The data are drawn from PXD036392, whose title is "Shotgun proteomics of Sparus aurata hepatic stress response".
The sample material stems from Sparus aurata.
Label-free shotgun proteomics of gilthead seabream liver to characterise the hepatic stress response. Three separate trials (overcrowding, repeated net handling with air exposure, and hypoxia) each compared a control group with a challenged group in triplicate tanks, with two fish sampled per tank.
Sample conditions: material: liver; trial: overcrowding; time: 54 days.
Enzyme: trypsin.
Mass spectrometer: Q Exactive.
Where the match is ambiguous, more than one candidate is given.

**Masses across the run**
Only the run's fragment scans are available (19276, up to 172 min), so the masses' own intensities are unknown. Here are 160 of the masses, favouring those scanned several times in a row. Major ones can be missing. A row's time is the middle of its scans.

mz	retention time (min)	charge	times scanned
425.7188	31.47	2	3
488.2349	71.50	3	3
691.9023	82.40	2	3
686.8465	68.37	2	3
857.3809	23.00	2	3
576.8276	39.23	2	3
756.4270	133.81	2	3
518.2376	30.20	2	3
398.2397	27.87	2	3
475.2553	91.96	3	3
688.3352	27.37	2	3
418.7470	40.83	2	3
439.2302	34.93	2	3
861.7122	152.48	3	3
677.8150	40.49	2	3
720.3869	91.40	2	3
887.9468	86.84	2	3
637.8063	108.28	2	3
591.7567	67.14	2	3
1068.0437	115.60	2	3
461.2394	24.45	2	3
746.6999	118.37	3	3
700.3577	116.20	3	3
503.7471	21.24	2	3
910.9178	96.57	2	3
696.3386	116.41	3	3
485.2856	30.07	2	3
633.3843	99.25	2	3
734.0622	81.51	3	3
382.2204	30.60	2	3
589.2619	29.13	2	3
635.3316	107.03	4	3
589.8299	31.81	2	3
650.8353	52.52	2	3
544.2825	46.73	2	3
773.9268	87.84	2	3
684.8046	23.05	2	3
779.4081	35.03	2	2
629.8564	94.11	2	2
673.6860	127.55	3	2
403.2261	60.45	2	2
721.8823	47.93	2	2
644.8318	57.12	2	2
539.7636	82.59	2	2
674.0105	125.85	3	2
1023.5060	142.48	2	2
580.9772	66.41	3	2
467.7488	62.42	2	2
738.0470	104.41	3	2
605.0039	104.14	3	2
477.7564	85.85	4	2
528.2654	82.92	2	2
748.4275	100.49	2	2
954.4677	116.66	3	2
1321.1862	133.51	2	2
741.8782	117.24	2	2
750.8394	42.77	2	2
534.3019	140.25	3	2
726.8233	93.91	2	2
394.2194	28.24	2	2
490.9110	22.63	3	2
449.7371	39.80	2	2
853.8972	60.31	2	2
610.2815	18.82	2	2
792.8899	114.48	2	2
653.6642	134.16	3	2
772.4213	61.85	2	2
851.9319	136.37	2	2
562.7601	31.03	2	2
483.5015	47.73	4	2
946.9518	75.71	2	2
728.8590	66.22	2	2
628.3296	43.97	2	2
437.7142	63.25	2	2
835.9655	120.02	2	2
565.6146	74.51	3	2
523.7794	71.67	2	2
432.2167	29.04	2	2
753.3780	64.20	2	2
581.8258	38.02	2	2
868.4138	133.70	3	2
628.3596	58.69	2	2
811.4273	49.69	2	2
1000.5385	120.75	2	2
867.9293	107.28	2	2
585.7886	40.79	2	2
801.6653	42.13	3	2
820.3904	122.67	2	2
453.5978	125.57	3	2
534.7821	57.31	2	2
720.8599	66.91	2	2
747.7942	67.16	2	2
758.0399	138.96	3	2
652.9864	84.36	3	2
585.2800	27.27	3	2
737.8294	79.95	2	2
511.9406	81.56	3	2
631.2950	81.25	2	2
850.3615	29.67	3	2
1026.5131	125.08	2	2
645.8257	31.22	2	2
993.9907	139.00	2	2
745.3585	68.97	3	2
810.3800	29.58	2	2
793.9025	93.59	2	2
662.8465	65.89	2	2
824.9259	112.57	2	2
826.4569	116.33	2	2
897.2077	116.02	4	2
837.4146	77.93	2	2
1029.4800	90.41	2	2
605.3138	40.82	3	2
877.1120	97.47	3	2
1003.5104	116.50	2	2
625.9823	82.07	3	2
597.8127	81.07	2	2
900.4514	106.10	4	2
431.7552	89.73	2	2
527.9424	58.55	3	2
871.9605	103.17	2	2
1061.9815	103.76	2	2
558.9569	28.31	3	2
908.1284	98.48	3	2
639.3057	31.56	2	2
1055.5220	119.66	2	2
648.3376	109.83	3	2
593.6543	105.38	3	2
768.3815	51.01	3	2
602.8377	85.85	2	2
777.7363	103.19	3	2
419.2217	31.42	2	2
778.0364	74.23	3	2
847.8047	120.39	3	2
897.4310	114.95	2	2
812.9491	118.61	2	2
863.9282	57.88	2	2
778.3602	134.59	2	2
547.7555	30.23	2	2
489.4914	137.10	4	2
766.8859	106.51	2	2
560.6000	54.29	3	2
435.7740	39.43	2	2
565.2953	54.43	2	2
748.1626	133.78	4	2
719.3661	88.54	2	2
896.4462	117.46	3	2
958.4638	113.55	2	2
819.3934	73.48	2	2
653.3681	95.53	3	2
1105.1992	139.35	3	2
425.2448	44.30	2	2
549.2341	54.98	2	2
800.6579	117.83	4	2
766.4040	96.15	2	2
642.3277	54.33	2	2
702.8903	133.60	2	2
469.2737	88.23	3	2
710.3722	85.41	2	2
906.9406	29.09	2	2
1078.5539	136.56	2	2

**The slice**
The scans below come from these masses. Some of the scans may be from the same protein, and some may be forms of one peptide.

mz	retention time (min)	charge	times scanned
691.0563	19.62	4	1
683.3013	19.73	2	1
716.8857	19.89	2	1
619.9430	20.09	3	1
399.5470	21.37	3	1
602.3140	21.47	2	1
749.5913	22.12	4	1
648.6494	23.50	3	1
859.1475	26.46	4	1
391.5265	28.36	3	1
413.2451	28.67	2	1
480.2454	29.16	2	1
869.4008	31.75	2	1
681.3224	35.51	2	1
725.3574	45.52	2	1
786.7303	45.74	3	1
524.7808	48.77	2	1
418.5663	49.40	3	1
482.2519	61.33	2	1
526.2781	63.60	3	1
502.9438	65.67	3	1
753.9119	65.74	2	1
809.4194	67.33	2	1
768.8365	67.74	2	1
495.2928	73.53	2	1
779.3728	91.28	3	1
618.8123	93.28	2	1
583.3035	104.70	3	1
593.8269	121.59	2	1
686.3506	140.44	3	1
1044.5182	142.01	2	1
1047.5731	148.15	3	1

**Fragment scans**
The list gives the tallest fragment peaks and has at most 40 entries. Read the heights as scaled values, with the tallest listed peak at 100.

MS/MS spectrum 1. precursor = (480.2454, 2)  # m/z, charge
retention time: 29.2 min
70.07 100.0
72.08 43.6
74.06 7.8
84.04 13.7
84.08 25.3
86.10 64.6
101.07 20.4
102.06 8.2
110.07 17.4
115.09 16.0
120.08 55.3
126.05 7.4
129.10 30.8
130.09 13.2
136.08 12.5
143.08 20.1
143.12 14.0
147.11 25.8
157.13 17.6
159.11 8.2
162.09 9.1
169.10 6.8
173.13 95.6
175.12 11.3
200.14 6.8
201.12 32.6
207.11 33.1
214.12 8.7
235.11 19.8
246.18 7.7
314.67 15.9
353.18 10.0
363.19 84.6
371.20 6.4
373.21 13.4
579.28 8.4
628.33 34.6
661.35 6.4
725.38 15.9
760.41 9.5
Assigned peaks: y1 147.11; y3 373.21; y6 628.33; y6 2+ 314.67; y7 725.38; y7 2+ 363.19; b2 235.11; y1-H2O 129.10; y1-NH3 130.09; a2 207.11; int(PA) 169.10; int(SPPA) 353.18; int(PPASPE) 579.28; imm. P 70.07; imm. E-H2O 84.04; imm. K-NH3 84.08; imm. E 102.06; imm. F 120.08
Peptide: FSPPASPEK (0.99)

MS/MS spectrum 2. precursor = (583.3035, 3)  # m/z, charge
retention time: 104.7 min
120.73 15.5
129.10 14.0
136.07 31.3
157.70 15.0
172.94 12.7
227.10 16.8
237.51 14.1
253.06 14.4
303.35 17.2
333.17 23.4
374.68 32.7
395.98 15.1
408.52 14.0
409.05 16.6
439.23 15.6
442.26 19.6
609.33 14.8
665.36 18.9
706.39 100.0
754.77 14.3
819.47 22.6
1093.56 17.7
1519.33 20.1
Assigned peaks: y5 609.33; y6 706.39; y7 819.47; b2 227.10; b6 2+ 333.17; b7-H2O 2+ 374.68; int(STLH) 439.23; imm. Y 136.07
Peptide: PESTLHTYLPSFLSR (0.90)

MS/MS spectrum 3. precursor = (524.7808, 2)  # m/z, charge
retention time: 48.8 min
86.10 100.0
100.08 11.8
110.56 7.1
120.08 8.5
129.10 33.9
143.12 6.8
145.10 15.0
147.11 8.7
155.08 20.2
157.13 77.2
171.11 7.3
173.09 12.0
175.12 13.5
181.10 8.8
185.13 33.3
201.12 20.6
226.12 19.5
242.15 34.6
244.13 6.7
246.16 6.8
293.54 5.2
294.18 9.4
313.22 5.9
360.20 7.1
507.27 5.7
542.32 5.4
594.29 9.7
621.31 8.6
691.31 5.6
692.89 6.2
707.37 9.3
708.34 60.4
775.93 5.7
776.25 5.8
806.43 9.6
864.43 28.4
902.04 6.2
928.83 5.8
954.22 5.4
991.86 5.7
Assigned peaks: y1 175.12; y2 246.16; y3 360.20; y4 507.27; y5 621.31; y6 708.34; y8 864.43; b2 185.13; b3 242.15; y6-NH3 691.31; a2 157.13; int(LG-CO) 143.12; int(LG) 171.11; int(GVS-H2O) 226.12; int(GVS) 244.13; imm. L/I 86.10; imm. F 120.08
Peptide: ALGVSNFNAR (0.99)

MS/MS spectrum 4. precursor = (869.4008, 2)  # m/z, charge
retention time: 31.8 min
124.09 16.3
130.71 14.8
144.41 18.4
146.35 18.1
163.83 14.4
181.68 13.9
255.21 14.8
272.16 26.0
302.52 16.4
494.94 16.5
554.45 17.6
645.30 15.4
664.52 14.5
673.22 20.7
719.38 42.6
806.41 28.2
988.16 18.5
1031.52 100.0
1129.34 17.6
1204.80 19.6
Assigned peaks: y6 719.38; y7 806.41; y9 1031.52; y12 2+ 645.30
Peptide: YNGNSGNPQSPYGQVR (0.90)

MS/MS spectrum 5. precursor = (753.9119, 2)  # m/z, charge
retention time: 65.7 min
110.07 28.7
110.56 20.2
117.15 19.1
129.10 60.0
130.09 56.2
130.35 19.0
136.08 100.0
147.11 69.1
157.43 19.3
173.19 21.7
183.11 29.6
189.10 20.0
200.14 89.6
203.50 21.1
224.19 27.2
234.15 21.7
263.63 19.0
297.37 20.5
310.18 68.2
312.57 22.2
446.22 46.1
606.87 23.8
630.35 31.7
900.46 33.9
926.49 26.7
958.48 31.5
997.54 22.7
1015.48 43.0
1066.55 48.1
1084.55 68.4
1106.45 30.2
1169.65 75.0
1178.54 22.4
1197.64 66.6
Assigned peaks: y1 147.11; y2 310.18; b8 926.49; b9 997.54; b10 1084.55; b11 1197.64; y1-H2O 129.10; y1-NH3 130.09; b10-H2O 1066.55; a11 1169.65; imm. Y 136.08
Peptide: ELIREEGVASLYK (0.90)

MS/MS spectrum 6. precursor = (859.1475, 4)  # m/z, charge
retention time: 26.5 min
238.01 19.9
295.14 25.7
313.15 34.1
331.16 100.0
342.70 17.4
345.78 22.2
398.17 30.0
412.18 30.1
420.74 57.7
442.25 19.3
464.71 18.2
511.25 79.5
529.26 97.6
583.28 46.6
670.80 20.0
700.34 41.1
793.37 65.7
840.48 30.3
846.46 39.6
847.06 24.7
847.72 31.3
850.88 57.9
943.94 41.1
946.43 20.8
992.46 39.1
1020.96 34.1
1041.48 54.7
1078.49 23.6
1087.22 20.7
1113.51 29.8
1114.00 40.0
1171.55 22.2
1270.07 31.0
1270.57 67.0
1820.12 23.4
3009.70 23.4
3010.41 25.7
Assigned peaks: y5 2+ 342.70; y7 840.48; y7 2+ 420.74; y13 2+ 700.34; y15 2+ 793.37; y16 2+ 850.88; y18 2+ 943.94; y19 2+ 992.46; y20 2+ 1020.96; y22 2+ 1113.51; y25 2+ 1270.07; y25 3+ 847.06; b3 313.15; b3-H2O 295.14; int(QPGD) 398.17; int(PGDQGK) 583.28; y25 2+ isotope 1270.57
Peptide: SPQPGDQGKPTDGQGPSVDGEGSGENDGVRPQQR (0.90)

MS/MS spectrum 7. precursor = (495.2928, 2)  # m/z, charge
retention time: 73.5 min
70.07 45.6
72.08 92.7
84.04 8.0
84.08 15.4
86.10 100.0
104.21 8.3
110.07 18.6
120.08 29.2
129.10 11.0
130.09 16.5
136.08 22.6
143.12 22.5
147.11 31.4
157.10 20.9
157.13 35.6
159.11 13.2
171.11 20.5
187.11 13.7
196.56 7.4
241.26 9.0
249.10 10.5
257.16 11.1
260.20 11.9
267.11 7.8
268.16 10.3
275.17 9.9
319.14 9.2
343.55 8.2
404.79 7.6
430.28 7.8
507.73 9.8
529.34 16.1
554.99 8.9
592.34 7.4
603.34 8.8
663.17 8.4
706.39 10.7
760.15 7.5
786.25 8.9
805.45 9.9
Assigned peaks: y1 147.11; y2 275.17; y4 2+ 268.16; y5 592.34; y6 706.39; b2 171.11; y1-H2O 129.10; y1-NH3 130.09; y2-H2O 257.16; a2 143.12; int(NGF) 319.14; imm. V 72.08; imm. Q-NH3 84.04; imm. K-NH3 84.08; imm. L/I 86.10; imm. F 120.08
Peptide: VALNGFLQK (0.99)

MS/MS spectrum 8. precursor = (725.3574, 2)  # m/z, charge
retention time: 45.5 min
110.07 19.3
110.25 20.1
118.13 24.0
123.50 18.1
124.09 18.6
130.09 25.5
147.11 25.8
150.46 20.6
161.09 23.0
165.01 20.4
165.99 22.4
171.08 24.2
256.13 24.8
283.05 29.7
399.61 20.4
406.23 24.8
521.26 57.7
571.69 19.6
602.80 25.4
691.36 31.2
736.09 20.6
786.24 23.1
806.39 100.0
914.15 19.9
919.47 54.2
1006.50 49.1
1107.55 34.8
Assigned peaks: y1 147.11; y4 406.23; y5 521.26; y7 691.36; y8 806.39; y9 919.47; y10 1006.50; y11 1107.55; y12 2+ 602.80; y1-NH3 130.09; b2-H2O 171.08; a2 161.09; int(TGP) 256.13
Peptide: STGPTSLDAVDASTK (0.99)

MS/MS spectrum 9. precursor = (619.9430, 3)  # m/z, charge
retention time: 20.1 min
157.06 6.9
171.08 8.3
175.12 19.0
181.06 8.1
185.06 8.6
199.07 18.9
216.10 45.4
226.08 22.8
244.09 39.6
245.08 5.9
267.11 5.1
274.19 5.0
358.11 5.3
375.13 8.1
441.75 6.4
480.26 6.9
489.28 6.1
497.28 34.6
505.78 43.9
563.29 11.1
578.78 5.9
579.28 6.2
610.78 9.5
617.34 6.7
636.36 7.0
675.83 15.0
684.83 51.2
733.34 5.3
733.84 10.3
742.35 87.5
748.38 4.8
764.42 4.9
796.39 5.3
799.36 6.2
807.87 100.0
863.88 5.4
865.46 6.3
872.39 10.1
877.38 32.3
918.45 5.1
Assigned peaks: y1 175.12; y4 497.28; y7 2+ 441.75; y8 2+ 505.78; y9 2+ 563.29; y11 2+ 684.83; y12 2+ 742.35; y13 2+ 807.87; y14 2+ 872.39; b2 244.09; b3 375.13; y4-NH3 480.26; y5-NH3 636.36; y6-NH3 764.42; y7-NH3 865.46; y11-H2O 2+ 675.83; y12-H2O 2+ 733.34; y12-NH3 2+ 733.84; y13-NH3 2+ 799.36; y14-NH3 2+ 863.88; b2-H2O 226.08; b3-NH3 358.11; a2 216.10; int(DE) 245.08
Peptide: NEMDENDQTQRPPQR (0.99)

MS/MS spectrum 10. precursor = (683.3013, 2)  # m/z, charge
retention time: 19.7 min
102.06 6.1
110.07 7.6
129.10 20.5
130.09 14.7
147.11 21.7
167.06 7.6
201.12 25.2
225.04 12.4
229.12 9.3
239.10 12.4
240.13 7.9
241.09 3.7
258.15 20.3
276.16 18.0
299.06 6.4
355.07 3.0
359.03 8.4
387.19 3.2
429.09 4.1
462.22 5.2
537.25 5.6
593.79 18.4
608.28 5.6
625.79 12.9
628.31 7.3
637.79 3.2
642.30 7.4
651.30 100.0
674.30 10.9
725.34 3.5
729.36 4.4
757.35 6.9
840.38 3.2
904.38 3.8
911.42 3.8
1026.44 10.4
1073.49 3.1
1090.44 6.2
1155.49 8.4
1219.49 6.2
Assigned peaks: y1 147.11; y2 276.16; y4 462.22; y11 2+ 625.79; b2 229.12; b6 628.31; b7 757.35; b8 904.38; b10 1090.44; b11 1219.49; y1-H2O 129.10; y1-NH3 130.09; y2-H2O 258.15; y3-H2O 387.19; y10-CH4SO 1073.49; y11-CH4SO 2+ 593.79; b8-CH4SO 840.38; b10-CH4SO 1026.44; b11-CH4SO 1155.49; a2 201.12; a7 729.36; parent-CH4SO 2+ 651.30; parent-H2O 2+ 674.30; imm. E 102.06
Peptide: DLAGRDEM[+15.9949]GEEK (0.99)

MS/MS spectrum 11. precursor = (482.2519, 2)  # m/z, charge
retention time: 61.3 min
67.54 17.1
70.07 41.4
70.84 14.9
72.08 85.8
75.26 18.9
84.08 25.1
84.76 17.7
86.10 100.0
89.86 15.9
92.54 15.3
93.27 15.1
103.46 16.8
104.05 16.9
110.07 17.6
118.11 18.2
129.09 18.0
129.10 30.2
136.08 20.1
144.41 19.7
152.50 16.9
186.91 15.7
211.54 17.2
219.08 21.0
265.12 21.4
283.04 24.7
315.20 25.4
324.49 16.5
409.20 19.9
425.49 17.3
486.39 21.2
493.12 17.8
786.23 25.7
Assigned peaks: y3 315.20; b2 219.08; y1-H2O 129.10; imm. P 70.07; imm. V 72.08; imm. K-NH3 84.08; imm. M 104.05
Peptide: MSVPFSPAK (0.90)

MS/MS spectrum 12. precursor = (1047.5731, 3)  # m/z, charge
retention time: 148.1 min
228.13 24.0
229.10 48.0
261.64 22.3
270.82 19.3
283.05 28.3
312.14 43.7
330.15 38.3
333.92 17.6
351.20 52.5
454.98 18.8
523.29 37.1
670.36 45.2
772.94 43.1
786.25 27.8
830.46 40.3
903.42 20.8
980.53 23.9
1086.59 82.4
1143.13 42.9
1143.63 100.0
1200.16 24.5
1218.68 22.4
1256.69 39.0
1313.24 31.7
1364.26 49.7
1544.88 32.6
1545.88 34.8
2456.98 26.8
Assigned peaks: y3 351.20; y5 523.29; y12 1218.68; y15 1544.88; y15 2+ 772.94; y16 2+ 830.46; y21 2+ 1086.59; y22 2+ 1143.13; y24 2+ 1256.69; y25 2+ 1313.24; int(IN) 228.13; int(PM) 229.10; int(PMT-H2O) 312.14; int(PMT) 330.15; int(PMTINL) 670.36; y22 2+ isotope 1143.63; y15 isotope 1545.88
Peptide: VSPMTINLINVLADN[+0.9840]GRLPLTGDVITAFGK (0.90)

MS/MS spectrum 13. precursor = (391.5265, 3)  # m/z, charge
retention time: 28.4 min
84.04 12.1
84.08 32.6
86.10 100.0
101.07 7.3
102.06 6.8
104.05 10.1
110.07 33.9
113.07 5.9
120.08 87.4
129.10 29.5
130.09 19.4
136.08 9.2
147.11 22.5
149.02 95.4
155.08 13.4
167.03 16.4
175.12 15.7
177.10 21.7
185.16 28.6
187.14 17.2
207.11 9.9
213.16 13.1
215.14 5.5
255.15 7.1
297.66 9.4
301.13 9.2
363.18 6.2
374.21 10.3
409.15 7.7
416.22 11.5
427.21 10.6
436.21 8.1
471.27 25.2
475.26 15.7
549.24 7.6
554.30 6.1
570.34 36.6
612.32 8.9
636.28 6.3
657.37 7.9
Assigned peaks: y1 175.12; y4 374.21; y5 475.26; y6 612.32; y9 2+ 436.21; y6-H2O 2+ 297.66; y9-H2O 2+ 427.21; a2 177.10; imm. M 104.05; imm. H 110.07; imm. F 120.08
Peptide: GFPGMAHTGAAR (0.90)

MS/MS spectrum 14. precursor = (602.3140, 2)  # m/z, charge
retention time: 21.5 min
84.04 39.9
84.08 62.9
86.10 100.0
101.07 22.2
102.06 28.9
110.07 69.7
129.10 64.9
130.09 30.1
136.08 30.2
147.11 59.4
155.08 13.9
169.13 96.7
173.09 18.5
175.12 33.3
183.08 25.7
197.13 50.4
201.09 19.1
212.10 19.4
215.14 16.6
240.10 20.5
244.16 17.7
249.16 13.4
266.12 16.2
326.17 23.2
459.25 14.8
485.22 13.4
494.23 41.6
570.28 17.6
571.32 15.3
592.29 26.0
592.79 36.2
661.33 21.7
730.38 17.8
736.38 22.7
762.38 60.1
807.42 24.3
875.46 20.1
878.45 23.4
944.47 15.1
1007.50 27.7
Assigned peaks: y1 147.11; y8 736.38; y9 807.42; y10 878.45; y11 1007.50; b2 197.13; b3 326.17; y1-H2O 129.10; y1-NH3 130.09; a2 169.13; imm. E-H2O 84.04; imm. K-NH3 84.08; imm. L/I 86.10; imm. E 102.06
Peptide: PVEAAGSSTGSIK (0.90)

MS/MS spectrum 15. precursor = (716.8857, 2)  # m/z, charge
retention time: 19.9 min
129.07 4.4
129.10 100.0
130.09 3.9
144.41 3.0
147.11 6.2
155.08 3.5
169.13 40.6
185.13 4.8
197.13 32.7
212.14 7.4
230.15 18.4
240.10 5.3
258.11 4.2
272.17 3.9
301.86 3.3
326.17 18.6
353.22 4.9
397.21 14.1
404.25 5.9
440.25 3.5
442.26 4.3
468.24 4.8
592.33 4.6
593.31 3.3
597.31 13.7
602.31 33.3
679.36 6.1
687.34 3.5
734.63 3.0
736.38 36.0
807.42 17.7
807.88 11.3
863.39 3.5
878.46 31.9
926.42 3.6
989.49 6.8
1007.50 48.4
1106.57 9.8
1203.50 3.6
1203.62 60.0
Relative to scan 14, the neutral mass is about 229.14 Da heavier. The peaks in common include scan 14's y1, y8, y9, y10 and y11.
Assigned peaks: y1 147.11; y4 404.25; y6 592.33; y7 679.36; y8 736.38; y9 807.42; y10 878.46; y11 1007.50; y12 1106.57; y13 1203.62; y13 2+ 602.31; b2 230.15; y1-H2O 129.10; y1-NH3 130.09; y11-H2O 989.49; y13-H2O 2+ 593.31; b2-H2O 212.14; int(AG) 129.07; int(PV-CO) 169.13; int(PV) 197.13; int(PVE) 326.17; int(PVEA) 397.21; int(PVEAA) 468.24
Peptide: TKPVEAAGSSTGSIK (0.99)

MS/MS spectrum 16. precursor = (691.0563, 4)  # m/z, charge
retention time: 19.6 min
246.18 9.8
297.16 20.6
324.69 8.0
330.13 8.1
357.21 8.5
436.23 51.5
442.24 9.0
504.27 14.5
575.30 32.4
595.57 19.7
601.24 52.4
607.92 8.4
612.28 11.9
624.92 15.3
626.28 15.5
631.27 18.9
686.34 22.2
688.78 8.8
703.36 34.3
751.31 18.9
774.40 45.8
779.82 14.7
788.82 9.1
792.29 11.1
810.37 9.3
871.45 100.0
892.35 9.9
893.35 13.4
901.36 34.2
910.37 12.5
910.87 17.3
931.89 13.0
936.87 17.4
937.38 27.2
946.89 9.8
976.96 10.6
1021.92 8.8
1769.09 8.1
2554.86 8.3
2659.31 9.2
Assigned peaks: y2 246.18; y4 504.27; y5 575.30; y6 703.36; y7 774.40; y8 871.45; y8 2+ 436.23; y22 4+ 612.28; b14 2+ 788.82; b16 2+ 910.37; y3-H2O 357.21; y6-NH3 686.34; b7-H2O 792.29; b13-H2O 2+ 751.31; b14-H2O 2+ 779.82; b16-H2O 2+ 901.36; b17-H2O 2+ 936.87; int(PAQ) 297.16; int(AEE) 330.13; int(PAQAEE) 626.28; b16 2+ isotope 910.87; b17-H2O 2+ isotope 937.38
Peptide: EGEQDNHGTEREHGQDAPAQAEEVK (0.90)

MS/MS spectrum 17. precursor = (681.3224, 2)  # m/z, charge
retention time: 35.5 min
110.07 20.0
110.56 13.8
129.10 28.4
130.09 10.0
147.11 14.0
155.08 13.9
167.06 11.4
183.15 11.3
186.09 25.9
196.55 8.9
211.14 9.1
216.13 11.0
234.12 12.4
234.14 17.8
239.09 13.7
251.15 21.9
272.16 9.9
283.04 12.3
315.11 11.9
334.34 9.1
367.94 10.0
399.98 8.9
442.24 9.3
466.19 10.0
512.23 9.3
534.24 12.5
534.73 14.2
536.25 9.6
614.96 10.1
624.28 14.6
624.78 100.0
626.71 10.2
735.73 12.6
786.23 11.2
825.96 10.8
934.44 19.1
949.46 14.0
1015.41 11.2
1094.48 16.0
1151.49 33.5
Assigned peaks: y1 147.11; y2 234.14; y10 934.44; y11 1094.48; y12 1151.49; y13 2+ 624.78; b2 211.14; b11 1015.41; y1-H2O 129.10; y1-NH3 130.09; y2-H2O 216.13; a2 183.15; int(PGC[+57.0215]) 315.11
Peptide: IPGC[+57.0215]GDSEAAGLSK (0.99)

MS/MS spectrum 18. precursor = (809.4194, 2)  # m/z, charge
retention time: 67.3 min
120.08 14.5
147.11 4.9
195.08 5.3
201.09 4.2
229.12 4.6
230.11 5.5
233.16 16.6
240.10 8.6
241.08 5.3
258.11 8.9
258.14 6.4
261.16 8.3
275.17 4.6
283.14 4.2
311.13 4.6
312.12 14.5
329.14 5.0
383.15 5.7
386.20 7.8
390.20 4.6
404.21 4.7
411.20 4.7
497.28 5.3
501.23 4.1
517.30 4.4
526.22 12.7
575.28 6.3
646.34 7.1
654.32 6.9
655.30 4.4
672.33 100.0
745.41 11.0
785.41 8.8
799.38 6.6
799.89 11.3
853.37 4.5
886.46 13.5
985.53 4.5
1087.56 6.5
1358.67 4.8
Assigned peaks: y1 147.11; y3 390.20; y5 575.28; y6 672.33; y7 785.41; y8 886.46; y9 985.53; b2 261.16; y4-NH3 501.23; y6-H2O 654.32; y6-NH3 655.30; a2 233.16; int(PGQ) 283.14; int(PGQQ) 411.20; int(PGQQD) 526.22; imm. F 120.08
Peptide: FLSNGNVTIPGQQDK (0.90)
Looks chimeric with: QEAAENDIVELEQK/2 at m/z 808.39, with b2 258.11; y2 275.17; b3 329.14; y3 404.21; y4 517.30; y5 646.34; y6 745.41; y9 1087.56; y12 1358.67

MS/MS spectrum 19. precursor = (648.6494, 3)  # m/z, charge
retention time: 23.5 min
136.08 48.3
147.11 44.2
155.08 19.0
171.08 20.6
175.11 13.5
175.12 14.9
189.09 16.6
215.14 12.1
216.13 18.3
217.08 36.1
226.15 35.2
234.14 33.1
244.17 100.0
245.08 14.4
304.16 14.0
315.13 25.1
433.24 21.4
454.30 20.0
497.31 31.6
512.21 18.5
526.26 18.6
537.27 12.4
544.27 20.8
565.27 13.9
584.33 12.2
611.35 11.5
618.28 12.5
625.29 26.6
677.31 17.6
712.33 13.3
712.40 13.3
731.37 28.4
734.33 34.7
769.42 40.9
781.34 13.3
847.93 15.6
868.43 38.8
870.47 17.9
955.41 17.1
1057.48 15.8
Assigned peaks: y1 147.11; y2 244.17; y5 497.31; y6 611.35; y7 712.40; y8 769.42; y9 870.47; b2 217.08; b5 512.21; b6 625.29; b7 712.33; y2-H2O 226.15; b8-H2O 781.34; b10-H2O 955.41; a2 189.09; int(PG) 155.08
Peptide: SESAHISSSSTTGTNPGVPK (0.99)

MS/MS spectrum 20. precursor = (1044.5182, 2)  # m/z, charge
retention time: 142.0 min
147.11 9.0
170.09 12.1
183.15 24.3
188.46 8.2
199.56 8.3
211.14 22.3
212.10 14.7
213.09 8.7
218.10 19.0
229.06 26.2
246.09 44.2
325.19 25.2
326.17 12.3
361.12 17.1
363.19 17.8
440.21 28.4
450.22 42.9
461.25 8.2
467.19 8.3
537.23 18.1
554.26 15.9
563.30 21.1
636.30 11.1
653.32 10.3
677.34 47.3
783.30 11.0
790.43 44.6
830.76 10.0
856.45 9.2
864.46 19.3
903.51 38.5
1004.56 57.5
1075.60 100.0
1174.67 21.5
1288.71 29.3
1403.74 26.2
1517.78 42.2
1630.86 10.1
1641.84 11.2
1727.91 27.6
Assigned peaks: y1 147.11; y3 363.19; y4 450.22; y5 563.30; y6 677.34; y7 790.43; y8 903.51; y9 1004.56; y10 1075.60; y11 1174.67; y12 1288.71; y13 1403.74; y14 1517.78; y15 1630.86; y16 1727.91; y16 2+ 864.46; b2 246.09; b3 361.12; b2-NH3 229.06; b7-NH3 783.30; a2 218.10; int(PL-CO) 183.15; int(PL) 211.14; int(DP) 213.09; int(PLN) 325.19; int(DPL) 326.17; int(DPLN) 440.21; int(PLNDN) 554.26; int(PLNDNV) 653.32
Peptide: NMDPLNDNVATLLNLSTDK (0.99)

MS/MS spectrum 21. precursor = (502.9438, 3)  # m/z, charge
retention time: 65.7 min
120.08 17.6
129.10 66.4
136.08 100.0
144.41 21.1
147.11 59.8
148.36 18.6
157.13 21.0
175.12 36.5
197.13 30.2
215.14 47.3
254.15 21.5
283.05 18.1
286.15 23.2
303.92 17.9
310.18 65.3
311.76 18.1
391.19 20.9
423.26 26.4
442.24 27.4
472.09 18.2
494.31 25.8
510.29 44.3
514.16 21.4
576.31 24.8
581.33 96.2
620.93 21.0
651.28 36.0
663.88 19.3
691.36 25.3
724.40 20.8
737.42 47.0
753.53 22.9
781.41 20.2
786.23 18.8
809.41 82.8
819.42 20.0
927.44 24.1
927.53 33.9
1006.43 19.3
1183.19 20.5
Assigned peaks: y1 147.11; y2 310.18; y3 423.26; y4 510.29; y5 581.33; y7 737.42; y10 2+ 576.31; y1-H2O 129.10; b4-H2O 494.31; b7-H2O 809.41; a2 215.14; int(RE) 286.15; imm. Y 136.08
Peptide: ELIREEGVASLYK (0.99)

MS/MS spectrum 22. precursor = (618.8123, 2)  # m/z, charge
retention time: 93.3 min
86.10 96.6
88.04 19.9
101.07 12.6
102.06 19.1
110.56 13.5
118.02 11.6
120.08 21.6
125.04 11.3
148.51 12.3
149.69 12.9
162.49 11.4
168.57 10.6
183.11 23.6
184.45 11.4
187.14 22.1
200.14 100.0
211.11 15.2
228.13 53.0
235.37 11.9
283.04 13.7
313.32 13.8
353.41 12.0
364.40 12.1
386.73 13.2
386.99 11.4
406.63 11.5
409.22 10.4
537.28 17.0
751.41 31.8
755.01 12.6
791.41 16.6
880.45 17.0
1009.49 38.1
Assigned peaks: y3 409.22; y4 537.28; y6 751.41; y7 880.45; y8 1009.49; b2 228.13; b2-NH3 211.11; a2 200.14; imm. L/I 86.10; imm. Q 101.07; imm. E 102.06; imm. F 120.08
Peptide: NLEETIQSFR (0.99)

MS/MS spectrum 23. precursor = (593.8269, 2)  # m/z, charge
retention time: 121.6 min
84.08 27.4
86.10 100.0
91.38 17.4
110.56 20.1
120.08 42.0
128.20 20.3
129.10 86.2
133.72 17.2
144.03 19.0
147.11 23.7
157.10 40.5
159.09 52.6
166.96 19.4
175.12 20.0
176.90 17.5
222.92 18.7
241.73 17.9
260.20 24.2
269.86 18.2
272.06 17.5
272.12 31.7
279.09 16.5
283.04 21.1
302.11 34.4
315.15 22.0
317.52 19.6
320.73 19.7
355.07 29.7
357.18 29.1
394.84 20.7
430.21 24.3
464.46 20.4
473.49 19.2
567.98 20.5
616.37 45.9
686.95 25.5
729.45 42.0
Assigned peaks: y1 147.11; y2 260.20; y5 616.37; y6 729.45; b2 157.10; b3 272.12; a2 129.10; int(DW) 302.11; int(INE) 357.18; imm. K-NH3 84.08; imm. L/I 86.10; imm. W 159.09
Peptide: GVDWIINEIK (0.99)

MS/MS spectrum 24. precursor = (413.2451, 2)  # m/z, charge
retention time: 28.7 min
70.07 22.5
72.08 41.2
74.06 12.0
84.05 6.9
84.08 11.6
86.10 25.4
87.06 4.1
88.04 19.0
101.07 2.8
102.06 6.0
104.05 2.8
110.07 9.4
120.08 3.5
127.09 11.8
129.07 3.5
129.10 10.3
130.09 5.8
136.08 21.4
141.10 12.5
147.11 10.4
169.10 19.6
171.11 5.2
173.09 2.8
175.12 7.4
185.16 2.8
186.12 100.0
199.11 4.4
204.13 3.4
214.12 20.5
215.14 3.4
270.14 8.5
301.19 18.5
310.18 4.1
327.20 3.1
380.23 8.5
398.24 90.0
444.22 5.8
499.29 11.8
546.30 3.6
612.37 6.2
Assigned peaks: y1 147.11; y2 204.13; y3 301.19; y4 398.24; y5 499.29; y6 612.37; b2 214.12; b3 327.20; y1-H2O 129.10; y1-NH3 130.09; y4-H2O 380.23; b3-NH3 310.18; a1 87.06; a2 186.12; int(TP-CO) 171.11; int(TP) 199.11; int(LT) 215.14; imm. P 70.07; imm. V 72.08; imm. T 74.06; imm. K-NH3 84.08; imm. L/I 86.10
Peptide: NVLTPPGK (0.99)

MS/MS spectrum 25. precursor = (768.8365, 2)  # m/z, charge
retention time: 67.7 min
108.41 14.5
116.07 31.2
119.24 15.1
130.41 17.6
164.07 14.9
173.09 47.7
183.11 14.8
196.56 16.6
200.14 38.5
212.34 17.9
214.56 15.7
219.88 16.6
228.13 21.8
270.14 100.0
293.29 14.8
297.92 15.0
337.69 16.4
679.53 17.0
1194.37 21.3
Assigned peaks: y1 116.07; y2 173.09; y3 270.14
Peptide: DPNPPATMEEGGAPGP (0.60)

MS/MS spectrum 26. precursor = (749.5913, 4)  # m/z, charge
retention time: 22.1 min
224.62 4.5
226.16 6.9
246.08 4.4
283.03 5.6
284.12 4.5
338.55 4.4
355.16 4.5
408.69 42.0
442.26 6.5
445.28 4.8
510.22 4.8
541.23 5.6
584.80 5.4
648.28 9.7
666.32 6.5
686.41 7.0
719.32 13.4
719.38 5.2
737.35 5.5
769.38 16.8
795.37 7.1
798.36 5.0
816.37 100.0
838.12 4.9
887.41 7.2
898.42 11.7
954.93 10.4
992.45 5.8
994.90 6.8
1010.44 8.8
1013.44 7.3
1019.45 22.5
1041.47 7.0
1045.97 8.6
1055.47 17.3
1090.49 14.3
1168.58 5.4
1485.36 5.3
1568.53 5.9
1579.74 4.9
Assigned peaks: y5 648.28; y6 719.32; y7 816.37; y7 2+ 408.69; y8 887.41; b2 226.16; b8 769.38; b9 898.42; b10 1013.44; b18 2+ 954.93; b19 2+ 1019.45; b21 2+ 1090.49; y7-H2O 798.36; b19-H2O 2+ 1010.44; b20-H2O 2+ 1045.97; int(PGE) 284.12; int(PEQ) 355.16; int(PPGEE) 510.22; int(PADQE) 541.23
Peptide: KPEQTGGAEDTEERPPGEEAAPADQEEK (0.90)

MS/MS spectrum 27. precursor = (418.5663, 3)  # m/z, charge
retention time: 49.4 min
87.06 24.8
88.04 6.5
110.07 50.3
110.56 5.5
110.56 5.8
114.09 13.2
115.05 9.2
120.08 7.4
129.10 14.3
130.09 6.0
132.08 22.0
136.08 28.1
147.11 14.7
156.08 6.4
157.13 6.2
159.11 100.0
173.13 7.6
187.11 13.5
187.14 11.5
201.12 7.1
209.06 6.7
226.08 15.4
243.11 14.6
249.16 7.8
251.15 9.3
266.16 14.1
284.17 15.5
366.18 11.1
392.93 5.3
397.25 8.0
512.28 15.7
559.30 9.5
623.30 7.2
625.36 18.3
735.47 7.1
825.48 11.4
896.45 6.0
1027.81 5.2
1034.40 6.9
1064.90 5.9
Assigned peaks: y1 147.11; y2 284.17; y3 397.25; y4 512.28; y5 625.36; y7 825.48; b2 187.11; y1-H2O 129.10; y1-NH3 130.09; y2-H2O 266.16; a2 159.11; int(SL-CO) 173.13; int(SL) 201.12; int(NQ) 243.11; int(LH) 251.15; int(DLH) 366.18; imm. N 87.06; imm. D 88.04; imm. H 110.07
Peptide: SVNQSLLDLHK (0.99)

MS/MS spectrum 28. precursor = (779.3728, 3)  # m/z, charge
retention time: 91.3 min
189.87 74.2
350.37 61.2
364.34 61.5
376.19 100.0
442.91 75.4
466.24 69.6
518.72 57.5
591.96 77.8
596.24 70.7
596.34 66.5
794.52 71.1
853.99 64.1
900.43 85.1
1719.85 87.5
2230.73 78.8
Assigned peaks: y4 466.24; y8 900.43; b3 376.19
Peptide: IDFLVNNGGGQFSSPAEHMTSK (0.60)

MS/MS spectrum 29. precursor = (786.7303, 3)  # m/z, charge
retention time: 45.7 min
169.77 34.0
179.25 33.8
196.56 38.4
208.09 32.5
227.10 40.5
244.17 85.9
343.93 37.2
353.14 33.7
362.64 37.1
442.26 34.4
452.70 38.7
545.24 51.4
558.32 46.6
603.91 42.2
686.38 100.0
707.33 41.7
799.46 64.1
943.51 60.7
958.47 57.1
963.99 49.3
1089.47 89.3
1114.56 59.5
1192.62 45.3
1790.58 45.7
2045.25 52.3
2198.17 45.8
Assigned peaks: y2 244.17; y5 558.32; y7 686.38; y8 799.46; b8 2+ 452.70; b11 1089.47; b11 2+ 545.24; b14-H2O 2+ 707.33
Peptide: HTHVQDGEAGGITQQIGATNVPK (0.90)

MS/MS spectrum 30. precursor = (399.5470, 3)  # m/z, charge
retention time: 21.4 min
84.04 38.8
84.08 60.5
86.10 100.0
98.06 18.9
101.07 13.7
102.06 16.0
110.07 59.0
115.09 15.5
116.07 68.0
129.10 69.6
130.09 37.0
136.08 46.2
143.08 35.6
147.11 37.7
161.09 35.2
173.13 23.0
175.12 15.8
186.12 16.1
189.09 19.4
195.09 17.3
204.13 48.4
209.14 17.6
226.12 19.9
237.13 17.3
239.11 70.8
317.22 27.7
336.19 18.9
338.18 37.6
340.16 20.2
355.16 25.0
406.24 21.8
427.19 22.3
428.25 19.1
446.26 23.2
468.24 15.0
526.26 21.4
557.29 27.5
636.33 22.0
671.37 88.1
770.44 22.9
Assigned peaks: y1 147.11; y2 204.13; y3 317.22; y4 446.26; y6 671.37; y6 2+ 336.19; y7 770.44; b2 189.09; b4 427.19; b5 526.26; y1-H2O 129.10; y1-NH3 130.09; y2-H2O 186.12; y4-H2O 428.25; y5-NH3 557.29; a2 161.09; int(HV-CO) 209.14; int(PQ) 226.12; int(HV) 237.13; int(TH) 239.11; int(THV) 338.18; int(TTH) 340.16; int(PQE) 355.16; int(PQEL) 468.24; imm. E-H2O 84.04; imm. K-NH3 84.08; imm. L/I 86.10; imm. Q 101.07; imm. E 102.06; imm. H 110.07
Peptide: STTHVPQELGK (0.99)

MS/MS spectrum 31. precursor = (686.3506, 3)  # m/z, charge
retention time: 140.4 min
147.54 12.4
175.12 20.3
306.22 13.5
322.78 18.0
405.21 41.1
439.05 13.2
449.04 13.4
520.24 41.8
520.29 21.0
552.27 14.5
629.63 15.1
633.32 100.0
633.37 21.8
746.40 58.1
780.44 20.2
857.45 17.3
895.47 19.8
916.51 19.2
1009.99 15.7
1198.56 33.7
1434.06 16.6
Assigned peaks: y1 175.12; y3 405.21; y4 520.24; y5 633.32; y6 746.40; y8 916.51; b5 520.29; b6 633.37; b7 780.44; b8 895.47; b11 1198.56
Peptide: PVSHVLFDMDGLLLDTER (0.99)

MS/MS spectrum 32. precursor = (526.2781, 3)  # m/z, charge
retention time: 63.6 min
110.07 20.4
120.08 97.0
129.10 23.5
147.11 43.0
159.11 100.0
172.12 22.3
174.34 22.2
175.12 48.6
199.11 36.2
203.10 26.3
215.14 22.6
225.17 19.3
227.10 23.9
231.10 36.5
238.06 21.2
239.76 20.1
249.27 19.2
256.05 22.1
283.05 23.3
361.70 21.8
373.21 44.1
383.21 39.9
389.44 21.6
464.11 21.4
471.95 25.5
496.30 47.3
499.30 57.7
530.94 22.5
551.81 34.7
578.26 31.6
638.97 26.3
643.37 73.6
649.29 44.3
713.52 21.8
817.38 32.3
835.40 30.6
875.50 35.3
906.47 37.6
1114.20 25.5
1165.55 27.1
Assigned peaks: y1 175.12; y3 383.21; y4 496.30; y5 643.37; b4 578.26; b5 649.29; b7 835.40; b7-H2O 817.38; imm. H 110.07; imm. F 120.08
Peptide: YREEAVSVFLAHR (0.99)

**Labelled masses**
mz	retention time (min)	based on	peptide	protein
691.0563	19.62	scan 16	EGEQDNHGTEREHGQDAPAQAEEVK	HNRNPUL1
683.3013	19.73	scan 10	DLAGRDEM[+15.9949]GEEK	MYH9
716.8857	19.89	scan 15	TKPVEAAGSSTGSIK	CTTN
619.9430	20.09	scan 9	NEMDENDQTQRPPQR	YBX2
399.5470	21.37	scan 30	STTHVPQELGK	ZMPSTE24
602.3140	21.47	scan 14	PVEAAGSSTGSIK	CTTN
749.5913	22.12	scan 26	KPEQTGGAEDTEERPPGEEAAPADQEEK	NEMF
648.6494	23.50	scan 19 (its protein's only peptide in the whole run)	SESAHISSSSTTGTNPGVPK	SIPA1L1 (rests on one peptide)
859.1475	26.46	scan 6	SPQPGDQGKPTDGQGPSVDGEGSGENDGVRPQQR	YBX2
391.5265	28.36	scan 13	GFPGMAHTGAAR	PECR
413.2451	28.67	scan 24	NVLTPPGK	SLC25A20
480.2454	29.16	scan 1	FSPPASPEK	PUDP
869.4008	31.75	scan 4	YNGNSGNPQSPYGQVR	FN1
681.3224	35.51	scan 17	IPGC[+57.0215]GDSEAAGLSK	PYM1
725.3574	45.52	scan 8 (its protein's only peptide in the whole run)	STGPTSLDAVDASTK	EPB41L3 (rests on one peptide)
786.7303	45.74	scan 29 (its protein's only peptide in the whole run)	HTHVQDGEAGGITQQIGATNVPK	eif5b (rests on one peptide)
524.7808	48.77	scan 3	ALGVSNFNAR	akr1a1a
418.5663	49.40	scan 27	SVNQSLLDLHK	fth1a
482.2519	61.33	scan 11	MSVPFSPAK	PECR
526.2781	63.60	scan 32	YREEAVSVFLAHR	LTA4H
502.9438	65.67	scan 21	ELIREEGVASLYK	SLC25A20
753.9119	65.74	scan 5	ELIREEGVASLYK	SLC25A20
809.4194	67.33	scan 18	FLSNGNVTIPGQQDK	MYH9
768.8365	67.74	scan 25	DPNPPATMEEGGAPGP (uncertain)	sypl2a, if the peptide is right
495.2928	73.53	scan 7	VALNGFLQK	ATP5O
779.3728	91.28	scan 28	IDFLVNNGGGQFSSPAEHMTSK (uncertain)	PECR, if the peptide is right
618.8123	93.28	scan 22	NLEETIQSFR	TMEM214
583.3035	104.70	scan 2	PESTLHTYLPSFLSR	TMEM214
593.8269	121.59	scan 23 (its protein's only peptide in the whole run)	GVDWIINEIK	NDUFV1 (rests on one peptide)
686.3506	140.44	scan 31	PVSHVLFDMDGLLLDTER	PUDP
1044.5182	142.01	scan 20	NMDPLNDNVATLLNLSTDK	MYH9
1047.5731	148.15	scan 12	VSPMTINLINVLADN[+0.9840]GRLPLTGDVITAFGK	ATP5O

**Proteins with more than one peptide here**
- Scans 1 and 31: 2 peptides of Pseudouridine-5'-phosphatase (PUDP, A0A671YEZ5). These scans cover residues 10-27 and 165-173 of its 231 residues.
- Scans 2 and 22: 2 peptides of Transmembrane protein 214 (TMEM214, A0A671U0S2). These scans cover residues 356-370 and 433-442 of its 685 residues.
- Scans 5, 21 and 24: 2 peptides of Mitochondrial carnitine/acylcarnitine carrier protein (SLC25A20, A0A671YU53). These scans cover residues 195-202 and 255-267 of its 301 residues.
- Scans 6 and 9: 2 peptides of Y-box binding protein 2 (YBX2, A0A671W9V7). These scans cover residues 141-174 and 195-209 of its 340 residues.
- Scans 7 and 12: 2 peptides of ATP synthase peripheral stalk subunit OSCP, mitochondrial (ATP5O, A0A0F6MX75). These scans cover residues 98-127 and 156-164 of its 209 residues.
- Scans 10, 18 and 20: 3 peptides of Myosin-9 (MYH9, A0A671YF98). These scans cover residues 303-317, 589-607 and 1576-1587 of its 1961 residues.
- Scans 11 and 13: 2 peptides of Peroxisomal trans-2-enoyl-CoA reductase (PECR, A0A671YLE6). These scans cover residues 160-171 and 219-227 of its 298 residues. Scan 28 may belong here too.
- Scans 14 and 15: 2 peptides of Cortactin (CTTN, A0A671XRS5). These scans cover residues 348-362 of its 528 residues.